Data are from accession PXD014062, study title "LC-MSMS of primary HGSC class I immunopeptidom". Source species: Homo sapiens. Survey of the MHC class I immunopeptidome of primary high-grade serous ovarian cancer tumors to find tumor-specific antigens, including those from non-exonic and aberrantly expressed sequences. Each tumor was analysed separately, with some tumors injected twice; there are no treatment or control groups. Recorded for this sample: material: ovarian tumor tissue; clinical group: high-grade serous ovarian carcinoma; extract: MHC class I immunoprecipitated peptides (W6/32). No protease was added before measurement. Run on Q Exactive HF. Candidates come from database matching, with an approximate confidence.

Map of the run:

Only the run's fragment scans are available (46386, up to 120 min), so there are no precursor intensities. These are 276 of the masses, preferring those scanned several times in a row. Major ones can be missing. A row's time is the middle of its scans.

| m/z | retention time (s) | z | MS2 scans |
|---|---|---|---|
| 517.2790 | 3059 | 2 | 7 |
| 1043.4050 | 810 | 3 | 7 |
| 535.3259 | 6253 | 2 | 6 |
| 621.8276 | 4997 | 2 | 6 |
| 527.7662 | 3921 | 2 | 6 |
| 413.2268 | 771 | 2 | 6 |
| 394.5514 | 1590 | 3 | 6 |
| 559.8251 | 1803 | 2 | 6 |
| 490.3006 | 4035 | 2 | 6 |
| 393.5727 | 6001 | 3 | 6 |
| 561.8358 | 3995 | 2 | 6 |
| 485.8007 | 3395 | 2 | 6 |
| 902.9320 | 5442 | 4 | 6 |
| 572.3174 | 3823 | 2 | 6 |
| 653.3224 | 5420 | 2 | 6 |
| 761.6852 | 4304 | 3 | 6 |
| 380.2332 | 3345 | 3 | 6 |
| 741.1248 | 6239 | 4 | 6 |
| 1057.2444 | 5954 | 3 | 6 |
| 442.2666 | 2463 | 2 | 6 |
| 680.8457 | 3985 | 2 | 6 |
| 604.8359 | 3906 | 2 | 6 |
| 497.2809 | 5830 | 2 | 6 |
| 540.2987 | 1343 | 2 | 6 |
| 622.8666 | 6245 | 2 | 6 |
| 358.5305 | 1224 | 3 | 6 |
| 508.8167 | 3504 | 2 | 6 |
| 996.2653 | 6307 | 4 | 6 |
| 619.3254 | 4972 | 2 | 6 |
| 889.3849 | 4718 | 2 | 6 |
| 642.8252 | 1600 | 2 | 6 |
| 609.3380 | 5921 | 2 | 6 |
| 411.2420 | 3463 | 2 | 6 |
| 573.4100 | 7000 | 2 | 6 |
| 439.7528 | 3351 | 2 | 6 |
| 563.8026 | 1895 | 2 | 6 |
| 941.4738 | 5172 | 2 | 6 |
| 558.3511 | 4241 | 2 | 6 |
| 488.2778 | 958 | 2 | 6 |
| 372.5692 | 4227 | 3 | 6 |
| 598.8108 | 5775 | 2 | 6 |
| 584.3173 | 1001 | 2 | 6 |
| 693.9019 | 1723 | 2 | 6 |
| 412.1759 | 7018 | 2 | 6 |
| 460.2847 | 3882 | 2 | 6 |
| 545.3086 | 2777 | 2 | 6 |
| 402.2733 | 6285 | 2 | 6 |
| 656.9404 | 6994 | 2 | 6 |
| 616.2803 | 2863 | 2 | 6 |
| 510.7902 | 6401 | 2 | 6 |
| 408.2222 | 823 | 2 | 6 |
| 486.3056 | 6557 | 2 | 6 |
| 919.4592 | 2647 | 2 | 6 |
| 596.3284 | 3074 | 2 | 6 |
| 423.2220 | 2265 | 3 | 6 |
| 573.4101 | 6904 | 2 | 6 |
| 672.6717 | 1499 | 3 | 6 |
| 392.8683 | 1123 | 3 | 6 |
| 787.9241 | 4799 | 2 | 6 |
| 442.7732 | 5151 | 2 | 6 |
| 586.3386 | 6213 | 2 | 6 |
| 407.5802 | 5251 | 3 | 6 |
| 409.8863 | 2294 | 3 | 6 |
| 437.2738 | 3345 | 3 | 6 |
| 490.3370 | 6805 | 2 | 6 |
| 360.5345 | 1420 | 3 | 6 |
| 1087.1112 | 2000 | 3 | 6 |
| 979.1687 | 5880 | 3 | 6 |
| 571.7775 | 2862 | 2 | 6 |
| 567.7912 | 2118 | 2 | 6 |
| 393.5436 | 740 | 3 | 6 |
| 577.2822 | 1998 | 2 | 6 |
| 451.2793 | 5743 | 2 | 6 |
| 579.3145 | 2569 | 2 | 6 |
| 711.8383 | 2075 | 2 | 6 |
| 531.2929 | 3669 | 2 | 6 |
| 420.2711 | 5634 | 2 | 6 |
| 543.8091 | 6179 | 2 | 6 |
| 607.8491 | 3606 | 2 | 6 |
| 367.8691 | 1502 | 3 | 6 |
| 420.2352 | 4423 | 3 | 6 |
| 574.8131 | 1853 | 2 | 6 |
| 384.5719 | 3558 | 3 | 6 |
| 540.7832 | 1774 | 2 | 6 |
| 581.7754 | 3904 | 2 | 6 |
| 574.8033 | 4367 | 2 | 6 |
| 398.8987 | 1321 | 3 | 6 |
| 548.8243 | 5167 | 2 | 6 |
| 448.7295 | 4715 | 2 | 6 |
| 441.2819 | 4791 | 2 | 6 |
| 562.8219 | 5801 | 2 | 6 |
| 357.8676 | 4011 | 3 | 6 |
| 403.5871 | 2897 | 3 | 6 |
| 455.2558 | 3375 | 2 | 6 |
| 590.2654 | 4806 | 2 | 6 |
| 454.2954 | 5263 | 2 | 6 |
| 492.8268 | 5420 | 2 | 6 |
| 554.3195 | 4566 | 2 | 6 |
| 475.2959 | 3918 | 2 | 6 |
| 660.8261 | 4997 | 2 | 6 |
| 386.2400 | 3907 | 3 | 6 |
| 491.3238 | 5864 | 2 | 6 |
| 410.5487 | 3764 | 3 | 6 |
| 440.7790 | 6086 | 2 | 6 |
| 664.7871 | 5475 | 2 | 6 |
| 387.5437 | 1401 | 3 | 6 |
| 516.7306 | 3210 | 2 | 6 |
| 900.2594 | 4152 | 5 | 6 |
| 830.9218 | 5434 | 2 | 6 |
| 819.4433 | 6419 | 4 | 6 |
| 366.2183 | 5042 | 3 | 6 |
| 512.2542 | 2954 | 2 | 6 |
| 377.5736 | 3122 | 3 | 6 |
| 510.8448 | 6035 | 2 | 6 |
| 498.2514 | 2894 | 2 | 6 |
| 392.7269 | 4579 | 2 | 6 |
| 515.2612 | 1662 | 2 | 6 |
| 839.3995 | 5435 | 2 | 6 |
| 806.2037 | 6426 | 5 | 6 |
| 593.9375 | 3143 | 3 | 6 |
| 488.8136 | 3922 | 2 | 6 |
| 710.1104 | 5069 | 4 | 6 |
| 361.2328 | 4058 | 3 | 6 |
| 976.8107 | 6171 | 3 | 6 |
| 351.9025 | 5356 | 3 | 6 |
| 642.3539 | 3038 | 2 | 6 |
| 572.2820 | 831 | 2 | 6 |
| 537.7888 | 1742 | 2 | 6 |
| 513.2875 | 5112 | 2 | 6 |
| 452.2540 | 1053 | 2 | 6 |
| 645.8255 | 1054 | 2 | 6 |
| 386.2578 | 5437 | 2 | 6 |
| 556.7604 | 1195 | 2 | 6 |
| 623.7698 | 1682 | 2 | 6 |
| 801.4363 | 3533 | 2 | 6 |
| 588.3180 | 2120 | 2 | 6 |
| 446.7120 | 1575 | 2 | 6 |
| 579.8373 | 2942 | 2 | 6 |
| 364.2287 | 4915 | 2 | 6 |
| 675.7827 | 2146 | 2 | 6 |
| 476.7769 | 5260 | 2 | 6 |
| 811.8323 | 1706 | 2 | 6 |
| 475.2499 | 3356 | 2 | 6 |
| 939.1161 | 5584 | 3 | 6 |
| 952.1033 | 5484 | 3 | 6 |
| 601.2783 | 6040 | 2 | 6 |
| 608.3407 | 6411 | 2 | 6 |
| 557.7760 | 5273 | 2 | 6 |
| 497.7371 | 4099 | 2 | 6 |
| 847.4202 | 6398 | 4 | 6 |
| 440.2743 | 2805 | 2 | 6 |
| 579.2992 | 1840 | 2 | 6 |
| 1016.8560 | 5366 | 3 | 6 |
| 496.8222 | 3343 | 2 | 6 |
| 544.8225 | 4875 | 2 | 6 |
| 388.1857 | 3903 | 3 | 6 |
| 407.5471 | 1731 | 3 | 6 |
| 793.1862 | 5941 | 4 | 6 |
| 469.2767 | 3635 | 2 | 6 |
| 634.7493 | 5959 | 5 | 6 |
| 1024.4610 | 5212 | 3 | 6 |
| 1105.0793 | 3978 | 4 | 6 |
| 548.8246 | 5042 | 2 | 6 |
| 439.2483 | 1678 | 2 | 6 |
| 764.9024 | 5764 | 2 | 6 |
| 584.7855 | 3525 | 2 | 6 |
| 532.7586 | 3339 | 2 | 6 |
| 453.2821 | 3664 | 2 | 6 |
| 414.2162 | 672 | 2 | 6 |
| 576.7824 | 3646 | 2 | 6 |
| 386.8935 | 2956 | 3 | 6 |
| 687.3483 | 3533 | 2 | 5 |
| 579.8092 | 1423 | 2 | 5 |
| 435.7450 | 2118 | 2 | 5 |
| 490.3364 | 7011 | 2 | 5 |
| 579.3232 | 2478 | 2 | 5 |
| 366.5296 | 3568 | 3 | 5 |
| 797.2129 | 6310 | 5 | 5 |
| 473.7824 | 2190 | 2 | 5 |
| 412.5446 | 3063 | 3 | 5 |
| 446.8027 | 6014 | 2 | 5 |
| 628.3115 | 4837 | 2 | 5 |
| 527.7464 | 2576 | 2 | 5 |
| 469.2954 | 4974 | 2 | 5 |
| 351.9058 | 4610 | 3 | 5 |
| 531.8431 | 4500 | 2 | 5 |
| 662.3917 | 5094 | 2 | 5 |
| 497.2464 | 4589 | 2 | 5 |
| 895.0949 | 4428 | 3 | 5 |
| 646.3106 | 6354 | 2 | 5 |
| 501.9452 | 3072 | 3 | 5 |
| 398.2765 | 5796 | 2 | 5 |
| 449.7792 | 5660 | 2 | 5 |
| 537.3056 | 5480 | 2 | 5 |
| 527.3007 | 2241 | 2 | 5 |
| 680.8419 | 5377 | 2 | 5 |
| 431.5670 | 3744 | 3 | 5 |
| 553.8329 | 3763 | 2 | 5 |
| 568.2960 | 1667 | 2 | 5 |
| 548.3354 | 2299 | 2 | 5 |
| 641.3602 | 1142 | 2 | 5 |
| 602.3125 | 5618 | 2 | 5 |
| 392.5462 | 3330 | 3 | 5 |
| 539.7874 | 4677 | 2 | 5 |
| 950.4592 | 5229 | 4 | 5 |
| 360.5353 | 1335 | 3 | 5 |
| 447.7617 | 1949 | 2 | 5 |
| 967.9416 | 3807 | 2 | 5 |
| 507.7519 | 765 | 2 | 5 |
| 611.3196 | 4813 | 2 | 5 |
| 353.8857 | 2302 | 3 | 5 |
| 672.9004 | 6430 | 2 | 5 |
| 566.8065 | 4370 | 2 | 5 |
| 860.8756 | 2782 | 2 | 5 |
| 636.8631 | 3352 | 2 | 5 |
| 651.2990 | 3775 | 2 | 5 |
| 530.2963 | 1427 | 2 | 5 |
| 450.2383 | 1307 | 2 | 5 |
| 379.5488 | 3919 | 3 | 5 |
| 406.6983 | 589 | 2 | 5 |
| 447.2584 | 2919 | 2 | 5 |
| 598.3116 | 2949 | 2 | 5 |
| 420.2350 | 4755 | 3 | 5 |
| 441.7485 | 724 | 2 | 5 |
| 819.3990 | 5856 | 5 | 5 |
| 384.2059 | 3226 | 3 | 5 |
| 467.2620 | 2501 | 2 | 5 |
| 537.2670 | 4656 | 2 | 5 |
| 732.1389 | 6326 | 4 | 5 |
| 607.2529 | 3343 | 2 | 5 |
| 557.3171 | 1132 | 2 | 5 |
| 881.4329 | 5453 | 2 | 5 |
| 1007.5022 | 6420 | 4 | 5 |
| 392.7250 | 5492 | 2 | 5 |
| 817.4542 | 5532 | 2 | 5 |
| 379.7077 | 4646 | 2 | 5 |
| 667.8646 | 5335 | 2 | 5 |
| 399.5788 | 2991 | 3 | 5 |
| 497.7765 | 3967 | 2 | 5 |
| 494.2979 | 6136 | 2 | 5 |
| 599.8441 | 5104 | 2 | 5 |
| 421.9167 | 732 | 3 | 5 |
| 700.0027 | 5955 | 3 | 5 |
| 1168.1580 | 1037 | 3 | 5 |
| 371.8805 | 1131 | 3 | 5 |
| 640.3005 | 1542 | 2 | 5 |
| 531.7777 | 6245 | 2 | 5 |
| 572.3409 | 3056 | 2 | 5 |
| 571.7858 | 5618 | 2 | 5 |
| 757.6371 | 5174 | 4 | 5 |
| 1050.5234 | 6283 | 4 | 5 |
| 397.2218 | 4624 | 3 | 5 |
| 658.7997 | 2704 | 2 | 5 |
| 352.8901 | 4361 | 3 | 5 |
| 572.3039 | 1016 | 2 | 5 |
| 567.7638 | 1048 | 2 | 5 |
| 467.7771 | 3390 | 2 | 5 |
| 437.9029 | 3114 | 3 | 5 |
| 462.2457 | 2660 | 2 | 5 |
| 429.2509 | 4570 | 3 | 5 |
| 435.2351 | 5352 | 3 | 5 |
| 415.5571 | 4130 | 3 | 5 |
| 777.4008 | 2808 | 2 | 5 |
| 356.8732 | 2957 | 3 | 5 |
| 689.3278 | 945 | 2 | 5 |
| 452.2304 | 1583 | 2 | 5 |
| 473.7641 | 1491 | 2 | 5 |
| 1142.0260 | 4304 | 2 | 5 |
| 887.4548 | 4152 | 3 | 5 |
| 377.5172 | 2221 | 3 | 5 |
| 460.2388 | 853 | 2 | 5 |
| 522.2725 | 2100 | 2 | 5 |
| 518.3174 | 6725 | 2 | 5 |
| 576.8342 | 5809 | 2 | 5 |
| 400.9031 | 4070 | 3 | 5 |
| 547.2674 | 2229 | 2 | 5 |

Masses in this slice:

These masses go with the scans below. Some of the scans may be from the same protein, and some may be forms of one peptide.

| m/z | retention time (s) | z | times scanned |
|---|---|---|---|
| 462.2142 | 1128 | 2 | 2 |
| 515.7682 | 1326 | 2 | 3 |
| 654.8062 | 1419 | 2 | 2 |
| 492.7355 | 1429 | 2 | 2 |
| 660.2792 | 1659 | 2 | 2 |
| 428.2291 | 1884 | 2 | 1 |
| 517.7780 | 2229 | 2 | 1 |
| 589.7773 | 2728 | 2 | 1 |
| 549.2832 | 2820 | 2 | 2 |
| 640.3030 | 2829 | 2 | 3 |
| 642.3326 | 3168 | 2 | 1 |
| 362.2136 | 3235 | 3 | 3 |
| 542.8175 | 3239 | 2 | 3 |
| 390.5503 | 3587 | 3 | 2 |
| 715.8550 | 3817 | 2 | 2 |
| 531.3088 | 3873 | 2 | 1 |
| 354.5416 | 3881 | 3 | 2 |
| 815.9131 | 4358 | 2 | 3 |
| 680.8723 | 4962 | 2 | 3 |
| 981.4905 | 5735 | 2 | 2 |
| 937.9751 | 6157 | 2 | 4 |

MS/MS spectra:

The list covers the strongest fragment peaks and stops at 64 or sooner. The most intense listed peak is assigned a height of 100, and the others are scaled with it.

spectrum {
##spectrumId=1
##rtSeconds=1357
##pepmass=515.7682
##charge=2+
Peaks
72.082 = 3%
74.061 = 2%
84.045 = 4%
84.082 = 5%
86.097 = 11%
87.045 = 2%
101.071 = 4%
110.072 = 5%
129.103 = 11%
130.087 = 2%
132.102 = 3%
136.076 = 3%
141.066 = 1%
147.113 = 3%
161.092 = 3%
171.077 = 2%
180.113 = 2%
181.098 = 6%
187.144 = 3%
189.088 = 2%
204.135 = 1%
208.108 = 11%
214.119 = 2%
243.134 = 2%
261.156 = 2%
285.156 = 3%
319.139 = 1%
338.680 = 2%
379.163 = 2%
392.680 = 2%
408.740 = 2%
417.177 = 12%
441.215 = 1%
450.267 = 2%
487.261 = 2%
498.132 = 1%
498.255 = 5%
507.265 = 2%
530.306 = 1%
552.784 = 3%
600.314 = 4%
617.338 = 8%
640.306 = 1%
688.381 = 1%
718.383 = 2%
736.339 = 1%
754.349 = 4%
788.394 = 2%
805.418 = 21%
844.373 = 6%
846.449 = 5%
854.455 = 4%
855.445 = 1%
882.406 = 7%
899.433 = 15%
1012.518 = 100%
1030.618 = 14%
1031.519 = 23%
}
Fragment assignments: 74.061 -> imm(T) | 84.045 -> imm(Q-NH3) | 86.097 -> imm(L/I) | 101.071 -> a1 | 132.102 -> y1 | 208.108 -> b2-H2O | 243.134 -> y2-NH3 | 285.156 -> a3 | 441.215 -> b8-H2O++ | 530.306 -> y4 | 600.314 -> y5-NH3 | 617.338 -> y5 | 640.306 -> b6-NH3 | 718.383 -> y6 | 754.349 -> b7-NH3 | 788.394 -> y7-NH3 | 805.418 -> y7 | 882.406 -> b8-NH3 | 899.433 -> b8
Candidate sequences: {"QPSTSRNQL": 0.99}
From: Mediator of DNA damage checkpoint protein 1 (MDC1, Q14676)

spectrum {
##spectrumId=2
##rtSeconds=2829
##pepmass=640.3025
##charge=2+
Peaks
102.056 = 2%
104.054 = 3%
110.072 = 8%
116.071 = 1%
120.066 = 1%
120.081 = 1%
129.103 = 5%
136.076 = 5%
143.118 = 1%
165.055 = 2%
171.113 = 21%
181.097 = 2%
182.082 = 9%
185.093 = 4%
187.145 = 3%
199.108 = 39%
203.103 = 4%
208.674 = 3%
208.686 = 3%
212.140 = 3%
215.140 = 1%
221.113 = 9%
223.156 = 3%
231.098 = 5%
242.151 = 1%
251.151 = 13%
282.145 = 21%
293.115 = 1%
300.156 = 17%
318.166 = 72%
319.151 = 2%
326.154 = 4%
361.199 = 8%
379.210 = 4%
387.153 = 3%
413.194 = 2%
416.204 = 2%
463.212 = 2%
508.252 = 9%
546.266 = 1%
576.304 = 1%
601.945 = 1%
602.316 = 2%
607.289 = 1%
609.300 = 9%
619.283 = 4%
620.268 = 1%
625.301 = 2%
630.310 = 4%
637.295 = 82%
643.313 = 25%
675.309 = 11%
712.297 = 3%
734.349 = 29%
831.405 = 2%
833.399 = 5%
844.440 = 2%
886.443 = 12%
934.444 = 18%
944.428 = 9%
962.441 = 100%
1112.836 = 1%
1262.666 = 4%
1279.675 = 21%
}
Fragment assignments: 102.056 -> y1-H2O | 104.054 -> imm(M) | 110.072 -> imm(H) | 120.066 -> y1 | 171.113 -> internal-PT-CO | 181.097 -> internal-PT-H2O | 199.108 -> internal-PT | 203.103 -> y2-H2O | 221.113 -> y2 | 223.156 -> a2 | 242.151 -> internal-LQ | 251.151 -> b2 | 300.156 -> y3-H2O | 318.166 -> y3 | 319.151 -> b5++ | 326.154 -> internal-PPM | 361.199 -> b3-H2O | 379.210 -> b3 | 387.153 -> internal-QEE | 416.204 -> b7++ | 508.252 -> b4 | 546.266 -> y5 | 609.300 -> a5 | 619.283 -> b5-H2O | 620.268 -> b5-NH3 | 625.301 -> y6-H2O | 637.295 -> b5 | 643.313 -> y6 | 734.349 -> b6 | 831.405 -> b7 | 934.444 -> a8 | 944.428 -> b8-H2O | 962.441 -> b8
Candidate sequences: {"HLQEEPPMPTT": 0.99}
From: Inositol-3-phosphate synthase 1 (ISYNA1, Q9NPH2)

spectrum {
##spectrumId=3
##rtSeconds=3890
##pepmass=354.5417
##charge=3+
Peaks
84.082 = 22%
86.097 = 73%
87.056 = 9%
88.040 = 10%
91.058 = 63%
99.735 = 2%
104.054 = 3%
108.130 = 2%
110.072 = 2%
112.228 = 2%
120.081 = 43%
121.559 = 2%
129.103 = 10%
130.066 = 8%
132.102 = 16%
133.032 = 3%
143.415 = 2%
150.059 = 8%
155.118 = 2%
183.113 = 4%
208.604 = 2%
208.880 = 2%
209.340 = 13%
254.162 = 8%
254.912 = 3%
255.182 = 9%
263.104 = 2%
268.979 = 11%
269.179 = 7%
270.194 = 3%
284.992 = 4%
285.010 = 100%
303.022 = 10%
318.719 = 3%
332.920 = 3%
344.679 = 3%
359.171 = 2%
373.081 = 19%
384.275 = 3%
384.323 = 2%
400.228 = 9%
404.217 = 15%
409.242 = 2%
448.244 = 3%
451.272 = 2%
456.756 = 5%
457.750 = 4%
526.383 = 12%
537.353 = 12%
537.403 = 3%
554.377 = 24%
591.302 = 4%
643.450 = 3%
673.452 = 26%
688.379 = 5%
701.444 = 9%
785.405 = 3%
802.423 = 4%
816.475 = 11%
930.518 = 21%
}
Fragment assignments: 84.082 -> imm(K-NH3) | 86.097 -> imm(L/I) | 87.056 -> imm(N) | 88.040 -> imm(D) | 120.081 -> imm(F) | 132.102 -> y1 | 269.179 -> b5-NH3++ | 384.275 -> b3 | 400.228 -> b7-NH3++ | 456.756 -> b8-H2O++ | 526.383 -> a5 | 537.353 -> b5-NH3 | 554.377 -> b5 | 673.452 -> a6 | 701.444 -> b6 | 816.475 -> b7 | 930.518 -> b8
Candidate sequences: {"KVRAVFDNL": 0.99}
From: Nuclear receptor-binding protein (NRBP1, Q9UHY1)

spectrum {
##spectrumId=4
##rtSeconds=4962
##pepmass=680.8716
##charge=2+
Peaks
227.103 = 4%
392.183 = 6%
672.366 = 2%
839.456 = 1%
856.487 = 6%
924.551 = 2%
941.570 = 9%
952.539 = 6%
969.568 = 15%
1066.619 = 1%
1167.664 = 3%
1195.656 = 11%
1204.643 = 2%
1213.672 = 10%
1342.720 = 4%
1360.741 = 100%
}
Fragment assignments: 392.183 -> y3 | 672.366 -> p-NH3++ | 839.456 -> b7-NH3 | 856.487 -> b7 | 941.570 -> a8 | 952.539 -> b8-NH3 | 969.568 -> b8 | 1066.619 -> b9 | 1167.664 -> a10 | 1195.656 -> b10 | 1204.643 -> y10 | 1360.741 -> p
Candidate sequences: {"RPRPSVYIPEF": 0.99}
From: Inositol-3-phosphate synthase 1 (ISYNA1, Q9NPH2)

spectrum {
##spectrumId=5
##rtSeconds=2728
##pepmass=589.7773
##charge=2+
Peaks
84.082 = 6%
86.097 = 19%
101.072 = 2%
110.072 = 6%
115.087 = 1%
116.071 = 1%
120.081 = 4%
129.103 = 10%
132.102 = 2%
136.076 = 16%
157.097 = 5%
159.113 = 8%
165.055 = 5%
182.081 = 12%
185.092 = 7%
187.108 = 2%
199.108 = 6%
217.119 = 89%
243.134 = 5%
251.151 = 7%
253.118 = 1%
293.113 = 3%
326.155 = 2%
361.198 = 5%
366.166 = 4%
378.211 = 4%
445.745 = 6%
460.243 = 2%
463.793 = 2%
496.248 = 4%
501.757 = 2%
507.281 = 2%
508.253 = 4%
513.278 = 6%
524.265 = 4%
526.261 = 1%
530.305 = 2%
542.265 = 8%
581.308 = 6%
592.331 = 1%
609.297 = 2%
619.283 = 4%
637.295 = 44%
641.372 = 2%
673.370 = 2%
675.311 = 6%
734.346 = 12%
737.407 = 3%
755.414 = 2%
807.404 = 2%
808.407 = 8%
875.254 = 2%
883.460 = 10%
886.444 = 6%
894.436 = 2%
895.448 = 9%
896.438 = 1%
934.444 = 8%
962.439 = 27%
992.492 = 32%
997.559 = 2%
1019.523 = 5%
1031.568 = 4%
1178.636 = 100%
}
Relative to scan 2, the neutral mass is about 101.05 Da lighter. Recurring here: scan 2's b2, b4, b5, b6 and b8. Shifted by that mass: that scan's y3 to 217.119 (y2 here), y6 to 542.265 (y5 here).
Fragment assignments: 86.097 -> imm(L/I) | 101.072 -> imm(Q) | 110.072 -> imm(H) | 199.108 -> y2-H2O | 217.119 -> y2 | 251.151 -> b2 | 326.155 -> internal-PPM | 361.198 -> b3-H2O | 508.253 -> b4 | 542.265 -> y5 | 609.297 -> a5 | 619.283 -> b5-H2O | 637.295 -> b5 | 734.346 -> b6 | 934.444 -> a8 | 962.439 -> b8
Candidate sequences: {"HLQEEPPMPT": 0.99}
From: Inositol-3-phosphate synthase 1 (ISYNA1, Q9NPH2)

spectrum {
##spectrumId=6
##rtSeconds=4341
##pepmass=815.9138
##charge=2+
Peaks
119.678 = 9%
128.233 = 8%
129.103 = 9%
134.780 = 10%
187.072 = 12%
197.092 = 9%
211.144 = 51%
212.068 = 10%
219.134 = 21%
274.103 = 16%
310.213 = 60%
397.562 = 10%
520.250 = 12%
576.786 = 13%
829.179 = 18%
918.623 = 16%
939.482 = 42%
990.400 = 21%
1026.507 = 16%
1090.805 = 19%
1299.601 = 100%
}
Fragment assignments: 187.072 -> internal-GE | 211.144 -> b2 | 219.134 -> y2 | 274.103 -> internal-SGE | 310.213 -> b3 | 939.482 -> b10 | 1026.507 -> b11 | 1299.601 -> b14
Candidate sequences: {"PLVPESSSAASSGELLS": 0.90}
From: Golgi reassembly-stacking protein 2 (GORASP2, Q9H8Y8)

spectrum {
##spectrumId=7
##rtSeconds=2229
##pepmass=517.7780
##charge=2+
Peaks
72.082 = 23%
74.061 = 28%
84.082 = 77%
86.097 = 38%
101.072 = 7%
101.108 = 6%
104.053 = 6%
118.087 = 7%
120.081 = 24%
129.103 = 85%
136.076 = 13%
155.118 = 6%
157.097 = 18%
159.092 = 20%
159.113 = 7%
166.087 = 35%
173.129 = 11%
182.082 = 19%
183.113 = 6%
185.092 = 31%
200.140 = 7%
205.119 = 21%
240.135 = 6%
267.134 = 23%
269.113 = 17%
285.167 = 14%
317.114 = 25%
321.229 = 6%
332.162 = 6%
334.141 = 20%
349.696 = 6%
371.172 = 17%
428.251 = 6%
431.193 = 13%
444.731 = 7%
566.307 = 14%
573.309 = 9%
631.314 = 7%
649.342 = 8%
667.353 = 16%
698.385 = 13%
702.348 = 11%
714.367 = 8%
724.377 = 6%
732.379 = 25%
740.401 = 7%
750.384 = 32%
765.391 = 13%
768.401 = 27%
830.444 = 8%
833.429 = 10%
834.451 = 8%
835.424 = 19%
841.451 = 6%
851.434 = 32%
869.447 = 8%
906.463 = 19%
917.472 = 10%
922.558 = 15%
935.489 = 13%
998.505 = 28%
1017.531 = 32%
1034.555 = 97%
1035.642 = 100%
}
Fragment assignments: 72.082 -> imm(V) | 84.082 -> imm(K-NH3) | 86.097 -> imm(L/I) | 101.108 -> a1 | 104.053 -> imm(M) | 118.087 -> y1 | 183.113 -> b2-NH3 | 200.140 -> b2 | 205.119 -> y2 | 444.731 -> y8-H2O++ | 830.444 -> b7 | 835.424 -> y7 | 906.463 -> y8 | 917.472 -> b8 | 1034.555 -> p
Candidate sequences: {"KAMEKLESV": 0.55}
From: Structural maintenance of chromosomes protein 1A (SMC1A, Q14683), if the peptide is right

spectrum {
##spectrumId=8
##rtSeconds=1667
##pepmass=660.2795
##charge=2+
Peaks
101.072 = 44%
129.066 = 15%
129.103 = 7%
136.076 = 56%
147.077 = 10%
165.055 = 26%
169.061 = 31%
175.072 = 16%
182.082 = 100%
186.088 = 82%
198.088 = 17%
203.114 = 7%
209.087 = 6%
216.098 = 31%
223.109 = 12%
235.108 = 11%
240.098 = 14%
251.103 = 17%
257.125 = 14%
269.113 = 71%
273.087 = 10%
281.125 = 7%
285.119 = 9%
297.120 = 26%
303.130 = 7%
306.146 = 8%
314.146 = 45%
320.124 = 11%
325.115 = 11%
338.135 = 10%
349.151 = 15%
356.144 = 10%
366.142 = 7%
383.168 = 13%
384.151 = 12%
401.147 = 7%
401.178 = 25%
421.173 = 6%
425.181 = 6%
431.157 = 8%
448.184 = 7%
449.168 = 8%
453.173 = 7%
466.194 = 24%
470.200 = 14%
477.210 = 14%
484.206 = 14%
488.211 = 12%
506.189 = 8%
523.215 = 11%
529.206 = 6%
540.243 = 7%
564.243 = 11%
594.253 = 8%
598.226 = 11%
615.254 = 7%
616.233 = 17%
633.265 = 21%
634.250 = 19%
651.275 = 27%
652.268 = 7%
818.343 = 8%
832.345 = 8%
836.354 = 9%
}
Fragment assignments: 101.072 -> imm(Q) | 136.076 -> imm(Y) | 147.077 -> internal-SS-CO | 169.061 -> b2-NH3 | 175.072 -> internal-SS | 182.082 -> y1 | 186.088 -> b2 | 198.088 -> internal-QS-H2O | 216.098 -> internal-QS | 251.103 -> y2-H2O | 257.125 -> internal-QQ | 269.113 -> y2 | 285.119 -> internal-QSS-H2O | 297.120 -> b3-NH3 | 303.130 -> internal-QSS | 314.146 -> b3 | 338.135 -> y3-H2O | 349.151 -> internal-YGQ | 356.144 -> y3 | 383.168 -> b4-H2O | 384.151 -> b4-NH3 | 401.178 -> b4 | 466.194 -> y4-H2O | 470.200 -> b5-H2O | 477.210 -> internal-YGQQ | 484.206 -> y4 | 488.211 -> b5 | 594.253 -> y5-H2O | 633.265 -> b6-H2O | 634.250 -> b6-NH3 | 651.275 -> b6 | 818.343 -> b8-H2O | 832.345 -> y7 | 836.354 -> b8
Candidate sequences: {"GQQSSYGQQSSY": 0.99}
From: RNA-binding protein EWS (EWSR1, Q01844)

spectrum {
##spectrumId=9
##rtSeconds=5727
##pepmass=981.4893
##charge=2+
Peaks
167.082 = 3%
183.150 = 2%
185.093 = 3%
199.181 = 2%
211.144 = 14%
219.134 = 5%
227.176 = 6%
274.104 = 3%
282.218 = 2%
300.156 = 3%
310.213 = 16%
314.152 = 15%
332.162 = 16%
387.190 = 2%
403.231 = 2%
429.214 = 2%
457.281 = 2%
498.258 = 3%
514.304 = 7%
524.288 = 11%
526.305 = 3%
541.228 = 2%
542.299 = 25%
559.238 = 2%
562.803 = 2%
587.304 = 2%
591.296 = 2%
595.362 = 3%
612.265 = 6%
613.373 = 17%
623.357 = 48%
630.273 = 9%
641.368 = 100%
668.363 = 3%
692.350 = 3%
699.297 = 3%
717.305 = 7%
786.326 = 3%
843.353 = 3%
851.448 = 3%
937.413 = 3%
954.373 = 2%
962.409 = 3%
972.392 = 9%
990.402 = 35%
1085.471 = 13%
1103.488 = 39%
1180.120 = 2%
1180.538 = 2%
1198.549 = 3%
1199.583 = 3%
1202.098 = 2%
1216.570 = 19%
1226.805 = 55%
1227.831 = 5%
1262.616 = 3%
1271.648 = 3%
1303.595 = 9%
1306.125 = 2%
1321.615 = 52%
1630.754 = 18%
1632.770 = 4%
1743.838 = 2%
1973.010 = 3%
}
Against scan 6, this peptide measures about 331.15 Da heavier. The peaks in common include that scan's y2. Moved by the same mass: that scan's b2 to 542.299 (b5 here), b3 to 641.368 (b6 here), b14 to 1630.754 (b17 here).
Fragment assignments: 167.082 -> b2-H2O | 183.150 -> internal-PL-CO | 185.093 -> b2 | 199.181 -> internal-LL-CO | 211.144 -> internal-PL | 219.134 -> y2 | 227.176 -> internal-LL | 274.104 -> internal-SGE | 300.156 -> internal-GEL | 310.213 -> internal-PLV | 314.152 -> b3-H2O | 332.162 -> b3 | 387.190 -> internal-SGEL | 429.214 -> b4 | 457.281 -> internal-FPLV | 514.304 -> a5 | 524.288 -> b5-H2O | 542.299 -> b5 | 559.238 -> internal-PESSSA | 587.304 -> y6-H2O | 613.373 -> a6 | 623.357 -> b6-H2O | 641.368 -> b6 | 692.350 -> y7 | 1303.595 -> y14-H2O | 1321.615 -> y14 | 1630.754 -> b17 | 1743.838 -> b18
Candidate sequences: {"PSFPLVPESSSAASSGELLS": 0.90}
From: Golgi reassembly-stacking protein 2 (GORASP2, Q9H8Y8)

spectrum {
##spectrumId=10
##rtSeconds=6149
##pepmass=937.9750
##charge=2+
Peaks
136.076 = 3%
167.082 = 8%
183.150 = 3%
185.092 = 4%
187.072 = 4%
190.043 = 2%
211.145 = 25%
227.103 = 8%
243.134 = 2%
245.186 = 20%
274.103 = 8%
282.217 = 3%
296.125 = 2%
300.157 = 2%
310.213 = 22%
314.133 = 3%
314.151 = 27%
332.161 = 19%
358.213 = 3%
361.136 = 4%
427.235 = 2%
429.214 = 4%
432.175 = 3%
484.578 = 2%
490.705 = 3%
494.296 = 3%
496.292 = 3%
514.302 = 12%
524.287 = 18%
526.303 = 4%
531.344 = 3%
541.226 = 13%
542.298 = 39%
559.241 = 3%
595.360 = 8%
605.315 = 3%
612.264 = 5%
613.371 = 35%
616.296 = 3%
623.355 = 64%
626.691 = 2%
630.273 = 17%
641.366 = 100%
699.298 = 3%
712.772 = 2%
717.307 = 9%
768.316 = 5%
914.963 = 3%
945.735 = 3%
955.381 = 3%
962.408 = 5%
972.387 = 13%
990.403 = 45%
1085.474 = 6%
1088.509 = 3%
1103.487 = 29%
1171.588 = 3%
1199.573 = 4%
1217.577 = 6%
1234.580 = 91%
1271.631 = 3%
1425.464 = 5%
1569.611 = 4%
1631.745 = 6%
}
Relative to scan 9, this peptide measures about 87.03 Da lighter. The peaks in common include scan 9's b2, b3, b4, b5 and b6. Shifted by that mass: scan 9's y7 to 605.315 (y6 here), y14 to 1234.580 (y13 here).
Fragment assignments: 167.082 -> b2-H2O | 183.150 -> internal-PL-CO | 185.092 -> b2 | 187.072 -> internal-GE | 211.145 -> internal-PL | 227.103 -> internal-PE | 243.134 -> internal-EL | 245.186 -> y2 | 274.103 -> internal-SGE | 296.125 -> internal-PES-H2O | 300.157 -> internal-GEL | 310.213 -> internal-PLV | 314.133 -> internal-PES | 314.151 -> b3-H2O | 332.161 -> b3 | 358.213 -> internal-FPL | 361.136 -> internal-SSGE | 429.214 -> b4 | 514.302 -> a5 | 524.287 -> b5-H2O | 542.298 -> b5 | 559.241 -> internal-PESSSA | 605.315 -> y6 | 613.371 -> a6 | 623.355 -> b6-H2O | 641.366 -> b6 | 1234.580 -> y13
Candidate sequences: {"PSFPLVPESSSAASSGELL": 0.90}
From: Golgi reassembly-stacking protein 2 (GORASP2, Q9H8Y8)

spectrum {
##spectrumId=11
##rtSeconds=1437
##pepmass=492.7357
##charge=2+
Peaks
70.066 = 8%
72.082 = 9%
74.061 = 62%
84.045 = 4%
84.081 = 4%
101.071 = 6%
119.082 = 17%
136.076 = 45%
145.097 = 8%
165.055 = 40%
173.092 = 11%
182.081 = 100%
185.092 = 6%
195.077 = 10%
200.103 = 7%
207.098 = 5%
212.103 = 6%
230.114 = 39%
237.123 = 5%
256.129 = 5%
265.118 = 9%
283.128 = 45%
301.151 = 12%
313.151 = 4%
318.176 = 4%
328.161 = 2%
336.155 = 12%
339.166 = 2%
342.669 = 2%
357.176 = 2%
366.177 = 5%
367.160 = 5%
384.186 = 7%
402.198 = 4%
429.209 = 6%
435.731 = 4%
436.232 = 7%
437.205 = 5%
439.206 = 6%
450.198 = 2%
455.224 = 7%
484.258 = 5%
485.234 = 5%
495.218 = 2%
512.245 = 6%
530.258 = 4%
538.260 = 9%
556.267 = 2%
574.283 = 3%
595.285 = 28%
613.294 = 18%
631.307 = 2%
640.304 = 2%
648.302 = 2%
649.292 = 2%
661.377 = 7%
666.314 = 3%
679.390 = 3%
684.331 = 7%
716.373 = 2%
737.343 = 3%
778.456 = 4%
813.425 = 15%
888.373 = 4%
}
Fragment assignments: 74.061 -> a1 | 84.045 -> imm(Q-NH3) | 101.071 -> imm(Q) | 136.076 -> imm(Y) | 145.097 -> internal-TA-CO | 173.092 -> internal-TA | 182.081 -> y1 | 200.103 -> internal-QA | 212.103 -> b2-H2O | 230.114 -> b2 | 265.118 -> y2-H2O | 283.128 -> y2 | 301.151 -> b3 | 328.161 -> internal-QAQ | 336.155 -> y3-H2O | 402.198 -> internal-AQTT | 429.209 -> b4 | 437.205 -> y4-H2O | 512.245 -> b5-H2O | 530.258 -> b5 | 556.267 -> y5 | 613.294 -> b6-H2O | 631.307 -> b6 | 666.314 -> y6-H2O | 737.343 -> y7-H2O
Candidate sequences: {"TQAQTTATY": 0.99}
From: RNA-binding protein EWS (EWSR1, Q01844)

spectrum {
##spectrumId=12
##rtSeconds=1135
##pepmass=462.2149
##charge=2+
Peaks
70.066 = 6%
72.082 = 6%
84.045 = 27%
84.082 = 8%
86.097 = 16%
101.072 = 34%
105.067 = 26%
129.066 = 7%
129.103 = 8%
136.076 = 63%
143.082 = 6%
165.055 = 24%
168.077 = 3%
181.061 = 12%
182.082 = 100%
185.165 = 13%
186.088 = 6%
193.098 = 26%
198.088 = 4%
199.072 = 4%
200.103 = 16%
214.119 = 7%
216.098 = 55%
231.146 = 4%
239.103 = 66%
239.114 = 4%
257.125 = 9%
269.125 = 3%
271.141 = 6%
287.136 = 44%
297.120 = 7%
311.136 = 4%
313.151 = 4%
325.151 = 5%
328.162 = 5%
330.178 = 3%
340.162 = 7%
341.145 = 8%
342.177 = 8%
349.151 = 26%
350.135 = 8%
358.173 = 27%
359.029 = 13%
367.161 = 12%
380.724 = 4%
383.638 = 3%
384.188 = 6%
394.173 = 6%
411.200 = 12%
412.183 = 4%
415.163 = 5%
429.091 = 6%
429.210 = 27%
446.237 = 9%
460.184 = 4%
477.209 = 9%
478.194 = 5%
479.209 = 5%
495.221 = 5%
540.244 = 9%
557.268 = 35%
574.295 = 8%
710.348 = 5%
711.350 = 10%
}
Fragment assignments: 84.045 -> imm(Q-NH3) | 101.072 -> imm(Q) | 136.076 -> imm(Y) | 143.082 -> internal-AA | 182.082 -> y1 | 186.088 -> internal-QG | 198.088 -> b2-H2O | 199.072 -> b2-NH3 | 200.103 -> internal-QA | 214.119 -> internal-AAA | 216.098 -> b2 | 239.103 -> y2 | 257.125 -> internal-QQ | 269.125 -> b3-H2O | 271.141 -> internal-QAA | 287.136 -> b3 | 328.162 -> internal-AQQ | 330.178 -> a4 | 340.162 -> b4-H2O | 341.145 -> b4-NH3 | 342.177 -> internal-QAAA | 349.151 -> y3-H2O | 350.135 -> y3-NH3 | 358.173 -> b4 | 367.161 -> y3 | 411.200 -> b5-H2O | 412.183 -> b5-NH3 | 429.210 -> b5 | 477.209 -> y4-H2O | 478.194 -> y4-NH3 | 495.221 -> y4 | 540.244 -> b6-NH3 | 557.268 -> b6
Candidate sequences: {"SQAAAQQGY": 0.99}
From: RNA-binding protein EWS (EWSR1, Q01844)

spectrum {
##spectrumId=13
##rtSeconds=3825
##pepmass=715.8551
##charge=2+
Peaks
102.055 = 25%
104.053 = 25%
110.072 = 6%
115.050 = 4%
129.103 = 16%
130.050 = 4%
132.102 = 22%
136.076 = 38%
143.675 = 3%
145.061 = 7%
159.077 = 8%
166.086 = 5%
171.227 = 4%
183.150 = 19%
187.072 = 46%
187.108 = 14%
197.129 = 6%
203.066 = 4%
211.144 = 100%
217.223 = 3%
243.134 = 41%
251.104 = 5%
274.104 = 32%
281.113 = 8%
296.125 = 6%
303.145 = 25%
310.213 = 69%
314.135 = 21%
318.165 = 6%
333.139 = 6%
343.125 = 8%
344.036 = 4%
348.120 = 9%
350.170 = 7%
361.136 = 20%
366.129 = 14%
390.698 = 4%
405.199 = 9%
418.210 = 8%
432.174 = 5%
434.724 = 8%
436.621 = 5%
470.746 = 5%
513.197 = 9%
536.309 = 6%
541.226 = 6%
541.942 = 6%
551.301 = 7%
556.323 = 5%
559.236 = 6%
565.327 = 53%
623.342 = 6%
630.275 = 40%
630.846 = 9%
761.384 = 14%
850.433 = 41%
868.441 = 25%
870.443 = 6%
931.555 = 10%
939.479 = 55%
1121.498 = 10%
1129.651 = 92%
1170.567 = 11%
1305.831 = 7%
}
Compared with scan 6, the neutral mass is about 200.12 Da lighter. The peaks in common include scan 6's b2, b3 and b10.
Fragment assignments: 102.055 -> imm(E) | 132.102 -> y1 | 183.150 -> a2 | 211.144 -> b2 | 243.134 -> y2-H2O | 274.104 -> internal-SGE | 296.125 -> internal-PES-H2O | 310.213 -> b3 | 314.135 -> internal-PES | 318.165 -> y3 | 333.139 -> internal-SSSA | 361.136 -> internal-SSGE | 405.199 -> y4 | 536.309 -> b5 | 559.236 -> internal-PESSSA | 623.342 -> b6 | 850.433 -> b9-H2O | 868.441 -> b9 | 939.479 -> b10 | 1121.498 -> y12 | 1170.567 -> b13
Candidate sequences: {"PLVPESSSAASSGEL": 0.99}
From: Golgi reassembly-stacking protein 2 (GORASP2, Q9H8Y8)

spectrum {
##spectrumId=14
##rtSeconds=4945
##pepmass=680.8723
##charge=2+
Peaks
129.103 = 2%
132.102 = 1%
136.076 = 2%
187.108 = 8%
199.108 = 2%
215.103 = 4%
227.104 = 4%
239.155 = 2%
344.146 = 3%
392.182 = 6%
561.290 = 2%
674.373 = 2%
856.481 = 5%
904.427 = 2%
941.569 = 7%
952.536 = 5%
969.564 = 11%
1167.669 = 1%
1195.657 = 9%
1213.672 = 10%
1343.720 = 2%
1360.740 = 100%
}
The same precursor as scan 4 and at about the same time. Recurring here: that scan's b7, b8, b10 and y3.
Fragment assignments: 136.076 -> imm(Y) | 392.182 -> y3 | 856.481 -> b7 | 941.569 -> a8 | 952.536 -> b8-NH3 | 969.564 -> b8 | 1167.669 -> a10 | 1195.657 -> b10 | 1360.740 -> p
Candidate sequences: {"RPRPSVYIPEF": 0.90}
From: Inositol-3-phosphate synthase 1 (ISYNA1, Q9NPH2)

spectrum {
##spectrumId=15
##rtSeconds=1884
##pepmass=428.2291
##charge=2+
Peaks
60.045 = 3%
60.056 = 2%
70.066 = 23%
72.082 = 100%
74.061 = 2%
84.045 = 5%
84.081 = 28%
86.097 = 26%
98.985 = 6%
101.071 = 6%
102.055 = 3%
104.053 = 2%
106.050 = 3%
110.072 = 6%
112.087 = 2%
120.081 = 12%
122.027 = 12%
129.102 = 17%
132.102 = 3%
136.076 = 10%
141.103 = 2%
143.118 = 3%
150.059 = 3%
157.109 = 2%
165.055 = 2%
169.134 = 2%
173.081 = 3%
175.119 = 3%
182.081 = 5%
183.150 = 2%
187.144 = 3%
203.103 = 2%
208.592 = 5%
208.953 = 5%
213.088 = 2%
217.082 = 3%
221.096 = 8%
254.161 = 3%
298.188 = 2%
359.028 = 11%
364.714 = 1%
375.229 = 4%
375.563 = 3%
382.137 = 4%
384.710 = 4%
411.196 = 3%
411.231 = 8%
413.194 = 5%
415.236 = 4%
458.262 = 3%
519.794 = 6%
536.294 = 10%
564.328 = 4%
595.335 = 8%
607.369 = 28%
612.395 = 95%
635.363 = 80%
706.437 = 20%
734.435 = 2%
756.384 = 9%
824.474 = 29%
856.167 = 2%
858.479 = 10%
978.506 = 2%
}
Fragment assignments: 70.066 -> imm(P) | 72.082 -> imm(V) | 112.087 -> imm(R-NH3) | 122.027 -> y1 | 169.134 -> a2 | 221.096 -> y2 | 536.294 -> internal-PRPGGA | 564.328 -> b6 | 607.369 -> a7 | 635.363 -> b7 | 706.437 -> a8 | 734.435 -> b8 | 756.384 -> y8
Candidate sequences: {"VPRPGGAVC": 0.95}
From: Latent-transforming growth factor beta-binding protein 3 (LTBP3, Q9NS15)

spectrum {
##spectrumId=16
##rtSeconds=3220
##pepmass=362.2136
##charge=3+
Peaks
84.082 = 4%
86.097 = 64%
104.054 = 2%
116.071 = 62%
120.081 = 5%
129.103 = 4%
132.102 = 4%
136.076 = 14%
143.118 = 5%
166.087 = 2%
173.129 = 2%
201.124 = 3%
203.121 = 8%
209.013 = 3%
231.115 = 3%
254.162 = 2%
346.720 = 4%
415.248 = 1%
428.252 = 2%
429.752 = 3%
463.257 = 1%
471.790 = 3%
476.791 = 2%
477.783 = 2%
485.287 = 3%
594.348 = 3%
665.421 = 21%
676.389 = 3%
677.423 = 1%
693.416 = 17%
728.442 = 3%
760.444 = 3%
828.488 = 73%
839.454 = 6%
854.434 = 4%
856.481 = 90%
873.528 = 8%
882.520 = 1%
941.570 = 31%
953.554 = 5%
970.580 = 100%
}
Fragment assignments: 86.097 -> imm(L/I) | 116.071 -> y1 | 136.076 -> imm(Y) | 254.162 -> b2 | 463.257 -> internal-SVYI | 485.287 -> b8++ | 594.348 -> b5 | 665.421 -> a6 | 676.389 -> b6-NH3 | 693.416 -> b6 | 828.488 -> a7 | 839.454 -> b7-NH3 | 856.481 -> b7
Candidate sequences: {"RPRPSVYIP": 0.99}
From: Inositol-3-phosphate synthase 1 (ISYNA1, Q9NPH2)

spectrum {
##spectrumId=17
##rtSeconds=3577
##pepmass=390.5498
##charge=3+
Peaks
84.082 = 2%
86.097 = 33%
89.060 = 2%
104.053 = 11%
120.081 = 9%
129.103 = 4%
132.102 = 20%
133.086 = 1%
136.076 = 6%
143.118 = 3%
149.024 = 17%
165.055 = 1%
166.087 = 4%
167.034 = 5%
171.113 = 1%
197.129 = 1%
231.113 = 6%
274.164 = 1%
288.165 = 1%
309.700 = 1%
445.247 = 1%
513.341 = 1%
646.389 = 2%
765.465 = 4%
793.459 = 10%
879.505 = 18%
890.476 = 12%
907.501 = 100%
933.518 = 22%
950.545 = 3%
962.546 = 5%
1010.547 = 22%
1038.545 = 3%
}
Fragment assignments: 86.097 -> imm(L/I) | 104.053 -> imm(M) | 120.081 -> imm(F) | 132.102 -> y1 | 274.164 -> b4++ | 445.247 -> b7-H2O++ | 646.389 -> b5 | 765.465 -> a6 | 793.459 -> b6 | 879.505 -> a7 | 890.476 -> b7-NH3 | 907.501 -> b7 | 1010.547 -> a8 | 1038.545 -> b8
Candidate sequences: {"RPRHVFNML": 0.99}
From: Amyloid-beta precursor protein (APP, P05067)

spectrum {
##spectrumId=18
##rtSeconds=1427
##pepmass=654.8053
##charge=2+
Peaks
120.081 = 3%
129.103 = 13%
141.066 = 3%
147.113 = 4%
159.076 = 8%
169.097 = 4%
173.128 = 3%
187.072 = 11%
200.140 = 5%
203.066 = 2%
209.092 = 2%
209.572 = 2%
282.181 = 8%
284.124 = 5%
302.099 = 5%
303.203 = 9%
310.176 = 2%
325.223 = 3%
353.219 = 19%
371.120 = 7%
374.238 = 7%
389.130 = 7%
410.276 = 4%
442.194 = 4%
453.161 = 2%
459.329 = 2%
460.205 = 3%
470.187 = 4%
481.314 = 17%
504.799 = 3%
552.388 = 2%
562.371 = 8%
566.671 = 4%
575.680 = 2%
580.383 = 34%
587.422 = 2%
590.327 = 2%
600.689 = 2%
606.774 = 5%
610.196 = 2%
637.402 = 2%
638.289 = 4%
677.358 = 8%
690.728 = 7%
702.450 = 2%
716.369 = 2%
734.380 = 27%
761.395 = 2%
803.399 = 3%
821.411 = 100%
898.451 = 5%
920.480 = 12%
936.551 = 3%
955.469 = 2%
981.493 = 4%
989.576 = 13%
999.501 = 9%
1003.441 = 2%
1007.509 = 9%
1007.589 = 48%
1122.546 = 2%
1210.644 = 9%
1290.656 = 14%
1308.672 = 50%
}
Fragment assignments: 159.076 -> a2 | 187.072 -> b2 | 302.099 -> b3 | 371.120 -> b4-H2O | 389.130 -> b4 | 470.187 -> b5-H2O | 590.327 -> y5 | 677.358 -> y6 | 716.369 -> y7-H2O | 734.380 -> y7 | 803.399 -> y8-H2O | 821.411 -> y8 | 920.480 -> y9 | 1003.441 -> b10 | 1007.509 -> y10 | 1122.546 -> y11
Candidate sequences: {"GEDSVSGSQRISS": 0.99}
From: Structural maintenance of chromosomes protein 1A (SMC1A, Q14683)

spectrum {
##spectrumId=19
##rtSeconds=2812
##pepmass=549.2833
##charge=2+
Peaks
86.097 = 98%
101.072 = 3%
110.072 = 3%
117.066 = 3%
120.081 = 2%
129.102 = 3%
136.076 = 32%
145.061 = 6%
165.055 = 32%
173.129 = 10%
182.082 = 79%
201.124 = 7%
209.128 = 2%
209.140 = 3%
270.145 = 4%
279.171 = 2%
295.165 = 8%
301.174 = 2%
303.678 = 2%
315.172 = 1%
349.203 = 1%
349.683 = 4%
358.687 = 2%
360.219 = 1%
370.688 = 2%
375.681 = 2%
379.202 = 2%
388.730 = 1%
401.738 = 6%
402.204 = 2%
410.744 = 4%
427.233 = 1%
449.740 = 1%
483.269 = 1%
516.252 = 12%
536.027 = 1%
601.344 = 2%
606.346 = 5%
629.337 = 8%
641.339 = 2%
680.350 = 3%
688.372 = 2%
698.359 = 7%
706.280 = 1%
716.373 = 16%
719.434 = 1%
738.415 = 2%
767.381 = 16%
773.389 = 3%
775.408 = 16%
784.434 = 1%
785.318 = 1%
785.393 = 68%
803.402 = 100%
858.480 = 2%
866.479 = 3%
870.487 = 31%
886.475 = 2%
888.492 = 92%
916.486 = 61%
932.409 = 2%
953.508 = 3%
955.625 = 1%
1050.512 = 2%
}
Fragment assignments: 86.097 -> imm(L/I) | 101.072 -> imm(Q) | 117.066 -> a2 | 136.076 -> imm(Y) | 145.061 -> b2 | 173.129 -> internal-IS-CO | 182.082 -> y1 | 201.124 -> internal-IS | 295.165 -> y2 | 315.172 -> b6++ | 349.683 -> b7-H2O++ | 358.687 -> b7++ | 402.204 -> b8++ | 449.740 -> b9-H2O++ | 516.252 -> b5 | 601.344 -> a6 | 629.337 -> b6 | 688.372 -> a7 | 698.359 -> b7-H2O | 716.373 -> b7 | 738.415 -> y6 | 775.408 -> a8 | 785.393 -> b8-H2O | 803.402 -> b8 | 866.479 -> y7 | 888.492 -> a9 | 916.486 -> b9 | 953.508 -> y8
Candidate sequences: {"SGSQRISSIY": 0.99}
From: Structural maintenance of chromosomes protein 1A (SMC1A, Q14683)

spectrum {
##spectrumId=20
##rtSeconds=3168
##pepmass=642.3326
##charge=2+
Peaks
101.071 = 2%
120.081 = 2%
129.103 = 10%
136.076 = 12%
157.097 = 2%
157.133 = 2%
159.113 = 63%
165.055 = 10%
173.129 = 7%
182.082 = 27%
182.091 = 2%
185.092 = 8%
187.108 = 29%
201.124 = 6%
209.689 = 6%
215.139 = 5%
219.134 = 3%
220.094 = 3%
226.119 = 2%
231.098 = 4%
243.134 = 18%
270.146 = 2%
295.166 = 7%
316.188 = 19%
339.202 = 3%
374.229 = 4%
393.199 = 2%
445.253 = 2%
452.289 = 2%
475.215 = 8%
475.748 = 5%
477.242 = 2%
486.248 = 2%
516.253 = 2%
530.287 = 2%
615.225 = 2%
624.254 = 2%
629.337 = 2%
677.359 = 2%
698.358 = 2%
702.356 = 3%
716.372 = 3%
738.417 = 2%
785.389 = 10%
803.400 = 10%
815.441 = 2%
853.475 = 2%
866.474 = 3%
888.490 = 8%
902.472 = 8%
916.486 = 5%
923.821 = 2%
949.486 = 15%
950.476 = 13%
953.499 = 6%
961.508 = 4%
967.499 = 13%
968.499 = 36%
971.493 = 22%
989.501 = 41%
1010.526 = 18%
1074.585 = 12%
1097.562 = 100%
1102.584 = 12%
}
Relative to scan 19, this peptide measures about 186.10 Da heavier. Recurring here: that scan's y1, y2, y6, y7 and y8. Moved by the same mass: scan 19's b5 to 702.356 (b7 here), b6 to 815.441 (b8 here), b7 to 902.472 (b9 here), b8 to 989.501 (b10 here), b9 to 1102.584 (b11 here).
Fragment assignments: 101.071 -> imm(Q) | 136.076 -> imm(Y) | 159.113 -> a2 | 173.129 -> internal-IS-CO | 182.082 -> y1 | 187.108 -> b2 | 201.124 -> internal-IS | 295.166 -> y2 | 486.248 -> b10-H2O++ | 702.356 -> b7 | 738.417 -> y6 | 815.441 -> b8 | 866.474 -> y7 | 902.472 -> b9 | 953.499 -> y8 | 961.508 -> a10 | 971.493 -> b10-H2O | 989.501 -> b10 | 1010.526 -> y9 | 1097.562 -> y10 | 1102.584 -> b11
Candidate sequences: {"SVSGSQRISSIY": 0.99}
From: Structural maintenance of chromosomes protein 1A (SMC1A, Q14683)

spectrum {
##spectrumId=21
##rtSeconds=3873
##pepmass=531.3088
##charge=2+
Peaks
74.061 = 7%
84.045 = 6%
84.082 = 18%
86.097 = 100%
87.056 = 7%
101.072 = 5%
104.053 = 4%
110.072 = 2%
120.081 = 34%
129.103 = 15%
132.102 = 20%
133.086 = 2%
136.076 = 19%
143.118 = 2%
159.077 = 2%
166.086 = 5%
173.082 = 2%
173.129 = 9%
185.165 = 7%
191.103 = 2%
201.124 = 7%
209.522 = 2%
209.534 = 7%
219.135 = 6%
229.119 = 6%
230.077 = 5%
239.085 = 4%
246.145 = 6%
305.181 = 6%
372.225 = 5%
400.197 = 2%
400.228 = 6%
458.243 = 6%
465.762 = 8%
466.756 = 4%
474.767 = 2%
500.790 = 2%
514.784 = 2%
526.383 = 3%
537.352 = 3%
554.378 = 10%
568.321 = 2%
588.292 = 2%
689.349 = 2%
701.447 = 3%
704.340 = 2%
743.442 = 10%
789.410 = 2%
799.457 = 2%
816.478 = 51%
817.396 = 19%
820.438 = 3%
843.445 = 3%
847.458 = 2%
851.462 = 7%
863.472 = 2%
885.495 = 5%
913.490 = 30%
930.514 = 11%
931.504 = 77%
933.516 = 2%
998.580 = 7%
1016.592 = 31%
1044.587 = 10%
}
The same neutral mass as scan 3, in a different charge state and at about the same time. Recurring here: scan 3's b5, b6, b7, b8 and y1.
Fragment assignments: 84.082 -> imm(K-NH3) | 86.097 -> imm(L/I) | 87.056 -> imm(N) | 120.081 -> imm(F) | 132.102 -> y1 | 229.119 -> y2-NH3 | 230.077 -> internal-DN | 246.145 -> y2 | 400.228 -> b7-NH3++ | 465.762 -> b8++ | 526.383 -> a5 | 537.352 -> b5-NH3 | 554.378 -> b5 | 701.447 -> b6 | 816.478 -> b7 | 913.490 -> b8-NH3 | 930.514 -> b8 | 933.516 -> y8
Candidate sequences: {"KVRAVFDNL": 0.99}
From: Nuclear receptor-binding protein (NRBP1, Q9UHY1)

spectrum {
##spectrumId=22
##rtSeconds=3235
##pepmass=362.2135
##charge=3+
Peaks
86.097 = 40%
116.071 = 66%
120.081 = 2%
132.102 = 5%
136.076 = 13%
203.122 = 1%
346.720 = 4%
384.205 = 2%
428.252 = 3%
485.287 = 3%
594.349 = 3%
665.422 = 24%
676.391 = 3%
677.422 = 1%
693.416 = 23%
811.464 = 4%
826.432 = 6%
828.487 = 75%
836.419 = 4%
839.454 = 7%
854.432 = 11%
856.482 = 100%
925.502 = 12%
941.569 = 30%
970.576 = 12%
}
Same precursor as scan 16 and at about the same time. The peaks in common include that scan's b5, b6, b7, b8++ and y1.
Fragment assignments: 86.097 -> imm(L/I) | 116.071 -> y1 | 136.076 -> imm(Y) | 485.287 -> b8++ | 594.349 -> b5 | 665.422 -> a6 | 676.391 -> b6-NH3 | 693.416 -> b6 | 828.487 -> a7 | 839.454 -> b7-NH3 | 856.482 -> b7
Candidate sequences: {"RPRPSVYIP": 0.99}
From: Inositol-3-phosphate synthase 1 (ISYNA1, Q9NPH2)

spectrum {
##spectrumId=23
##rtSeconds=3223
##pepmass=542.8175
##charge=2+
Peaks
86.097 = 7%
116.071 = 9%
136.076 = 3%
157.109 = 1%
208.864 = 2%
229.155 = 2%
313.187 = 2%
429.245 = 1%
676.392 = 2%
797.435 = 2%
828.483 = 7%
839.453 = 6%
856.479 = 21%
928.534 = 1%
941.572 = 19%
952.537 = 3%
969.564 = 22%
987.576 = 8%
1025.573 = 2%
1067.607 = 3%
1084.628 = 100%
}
Against scan 4, this peptide measures about 276.11 Da lighter. The peaks in common include that scan's b7 and b8. Shifted by that mass: that scan's y3 to 116.071 (y1 here), y10 to 928.534 (y8 here).
Fragment assignments: 86.097 -> imm(L/I) | 116.071 -> y1 | 136.076 -> imm(Y) | 229.155 -> y2 | 676.392 -> b6-NH3 | 828.483 -> a7 | 839.453 -> b7-NH3 | 856.479 -> b7 | 928.534 -> y8 | 941.572 -> a8 | 952.537 -> b8-NH3 | 969.564 -> b8 | 1084.628 -> p
Candidate sequences: {"RPRPSVYIP": 0.90}
From: Inositol-3-phosphate synthase 1 (ISYNA1, Q9NPH2)

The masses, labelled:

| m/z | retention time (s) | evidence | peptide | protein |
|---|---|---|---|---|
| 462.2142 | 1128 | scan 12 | SQAAAQQGY | EWSR1 |
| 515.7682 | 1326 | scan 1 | QPSTSRNQL | MDC1 |
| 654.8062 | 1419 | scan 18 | GEDSVSGSQRISS | SMC1A |
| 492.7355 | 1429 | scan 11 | TQAQTTATY | EWSR1 |
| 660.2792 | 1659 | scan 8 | GQQSSYGQQSSY | EWSR1 |
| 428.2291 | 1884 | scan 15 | VPRPGGAVC | LTBP3 |
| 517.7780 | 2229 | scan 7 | KAMEKLESV (uncertain) | SMC1A, if the peptide is right |
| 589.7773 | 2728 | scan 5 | HLQEEPPMPT | ISYNA1 |
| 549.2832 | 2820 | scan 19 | SGSQRISSIY | SMC1A |
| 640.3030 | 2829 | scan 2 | HLQEEPPMPTT | ISYNA1 |
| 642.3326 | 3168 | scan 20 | SVSGSQRISSIY | SMC1A |
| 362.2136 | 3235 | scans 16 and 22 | RPRPSVYIP | ISYNA1 |
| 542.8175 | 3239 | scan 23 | RPRPSVYIP | ISYNA1 |
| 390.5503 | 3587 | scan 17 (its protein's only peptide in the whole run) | RPRHVFNML | APP (rests on one peptide) |
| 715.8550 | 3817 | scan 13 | PLVPESSSAASSGEL | GORASP2 |
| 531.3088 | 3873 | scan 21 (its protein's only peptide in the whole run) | KVRAVFDNL | NRBP1 (rests on one peptide) |
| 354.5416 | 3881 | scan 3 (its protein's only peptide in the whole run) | KVRAVFDNL | NRBP1 (rests on one peptide) |
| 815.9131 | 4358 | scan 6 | PLVPESSSAASSGELLS | GORASP2 |
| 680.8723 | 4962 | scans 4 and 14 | RPRPSVYIPEF | ISYNA1 |
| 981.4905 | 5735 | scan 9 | PSFPLVPESSSAASSGELLS | GORASP2 |
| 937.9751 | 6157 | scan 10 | PSFPLVPESSSAASSGELL | GORASP2 |

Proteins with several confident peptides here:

- Scans 2, 4, 5, 14, 16, 22 and 23: 4 peptides of Inositol-3-phosphate synthase 1 (ISYNA1, Q9NPH2). These scans cover residues 173-183 and 548-558 of its 558 residues.
- Scans 6, 9, 10 and 13: 4 peptides of Golgi reassembly-stacking protein 2 (GORASP2, Q9H8Y8). These scans cover residues 366-385 of its 452 residues.
- Scans 8, 11 and 12: 3 peptides of RNA-binding protein EWS (EWSR1, Q01844). These scans cover residues 10-18, 53-61 and 221-232 of its 656 residues.
- Scans 18, 19 and 20: 3 peptides of Structural maintenance of chromosomes protein 1A (SMC1A, Q14683). These scans cover residues 959-973 of its 1233 residues. Scan 7 may belong here too.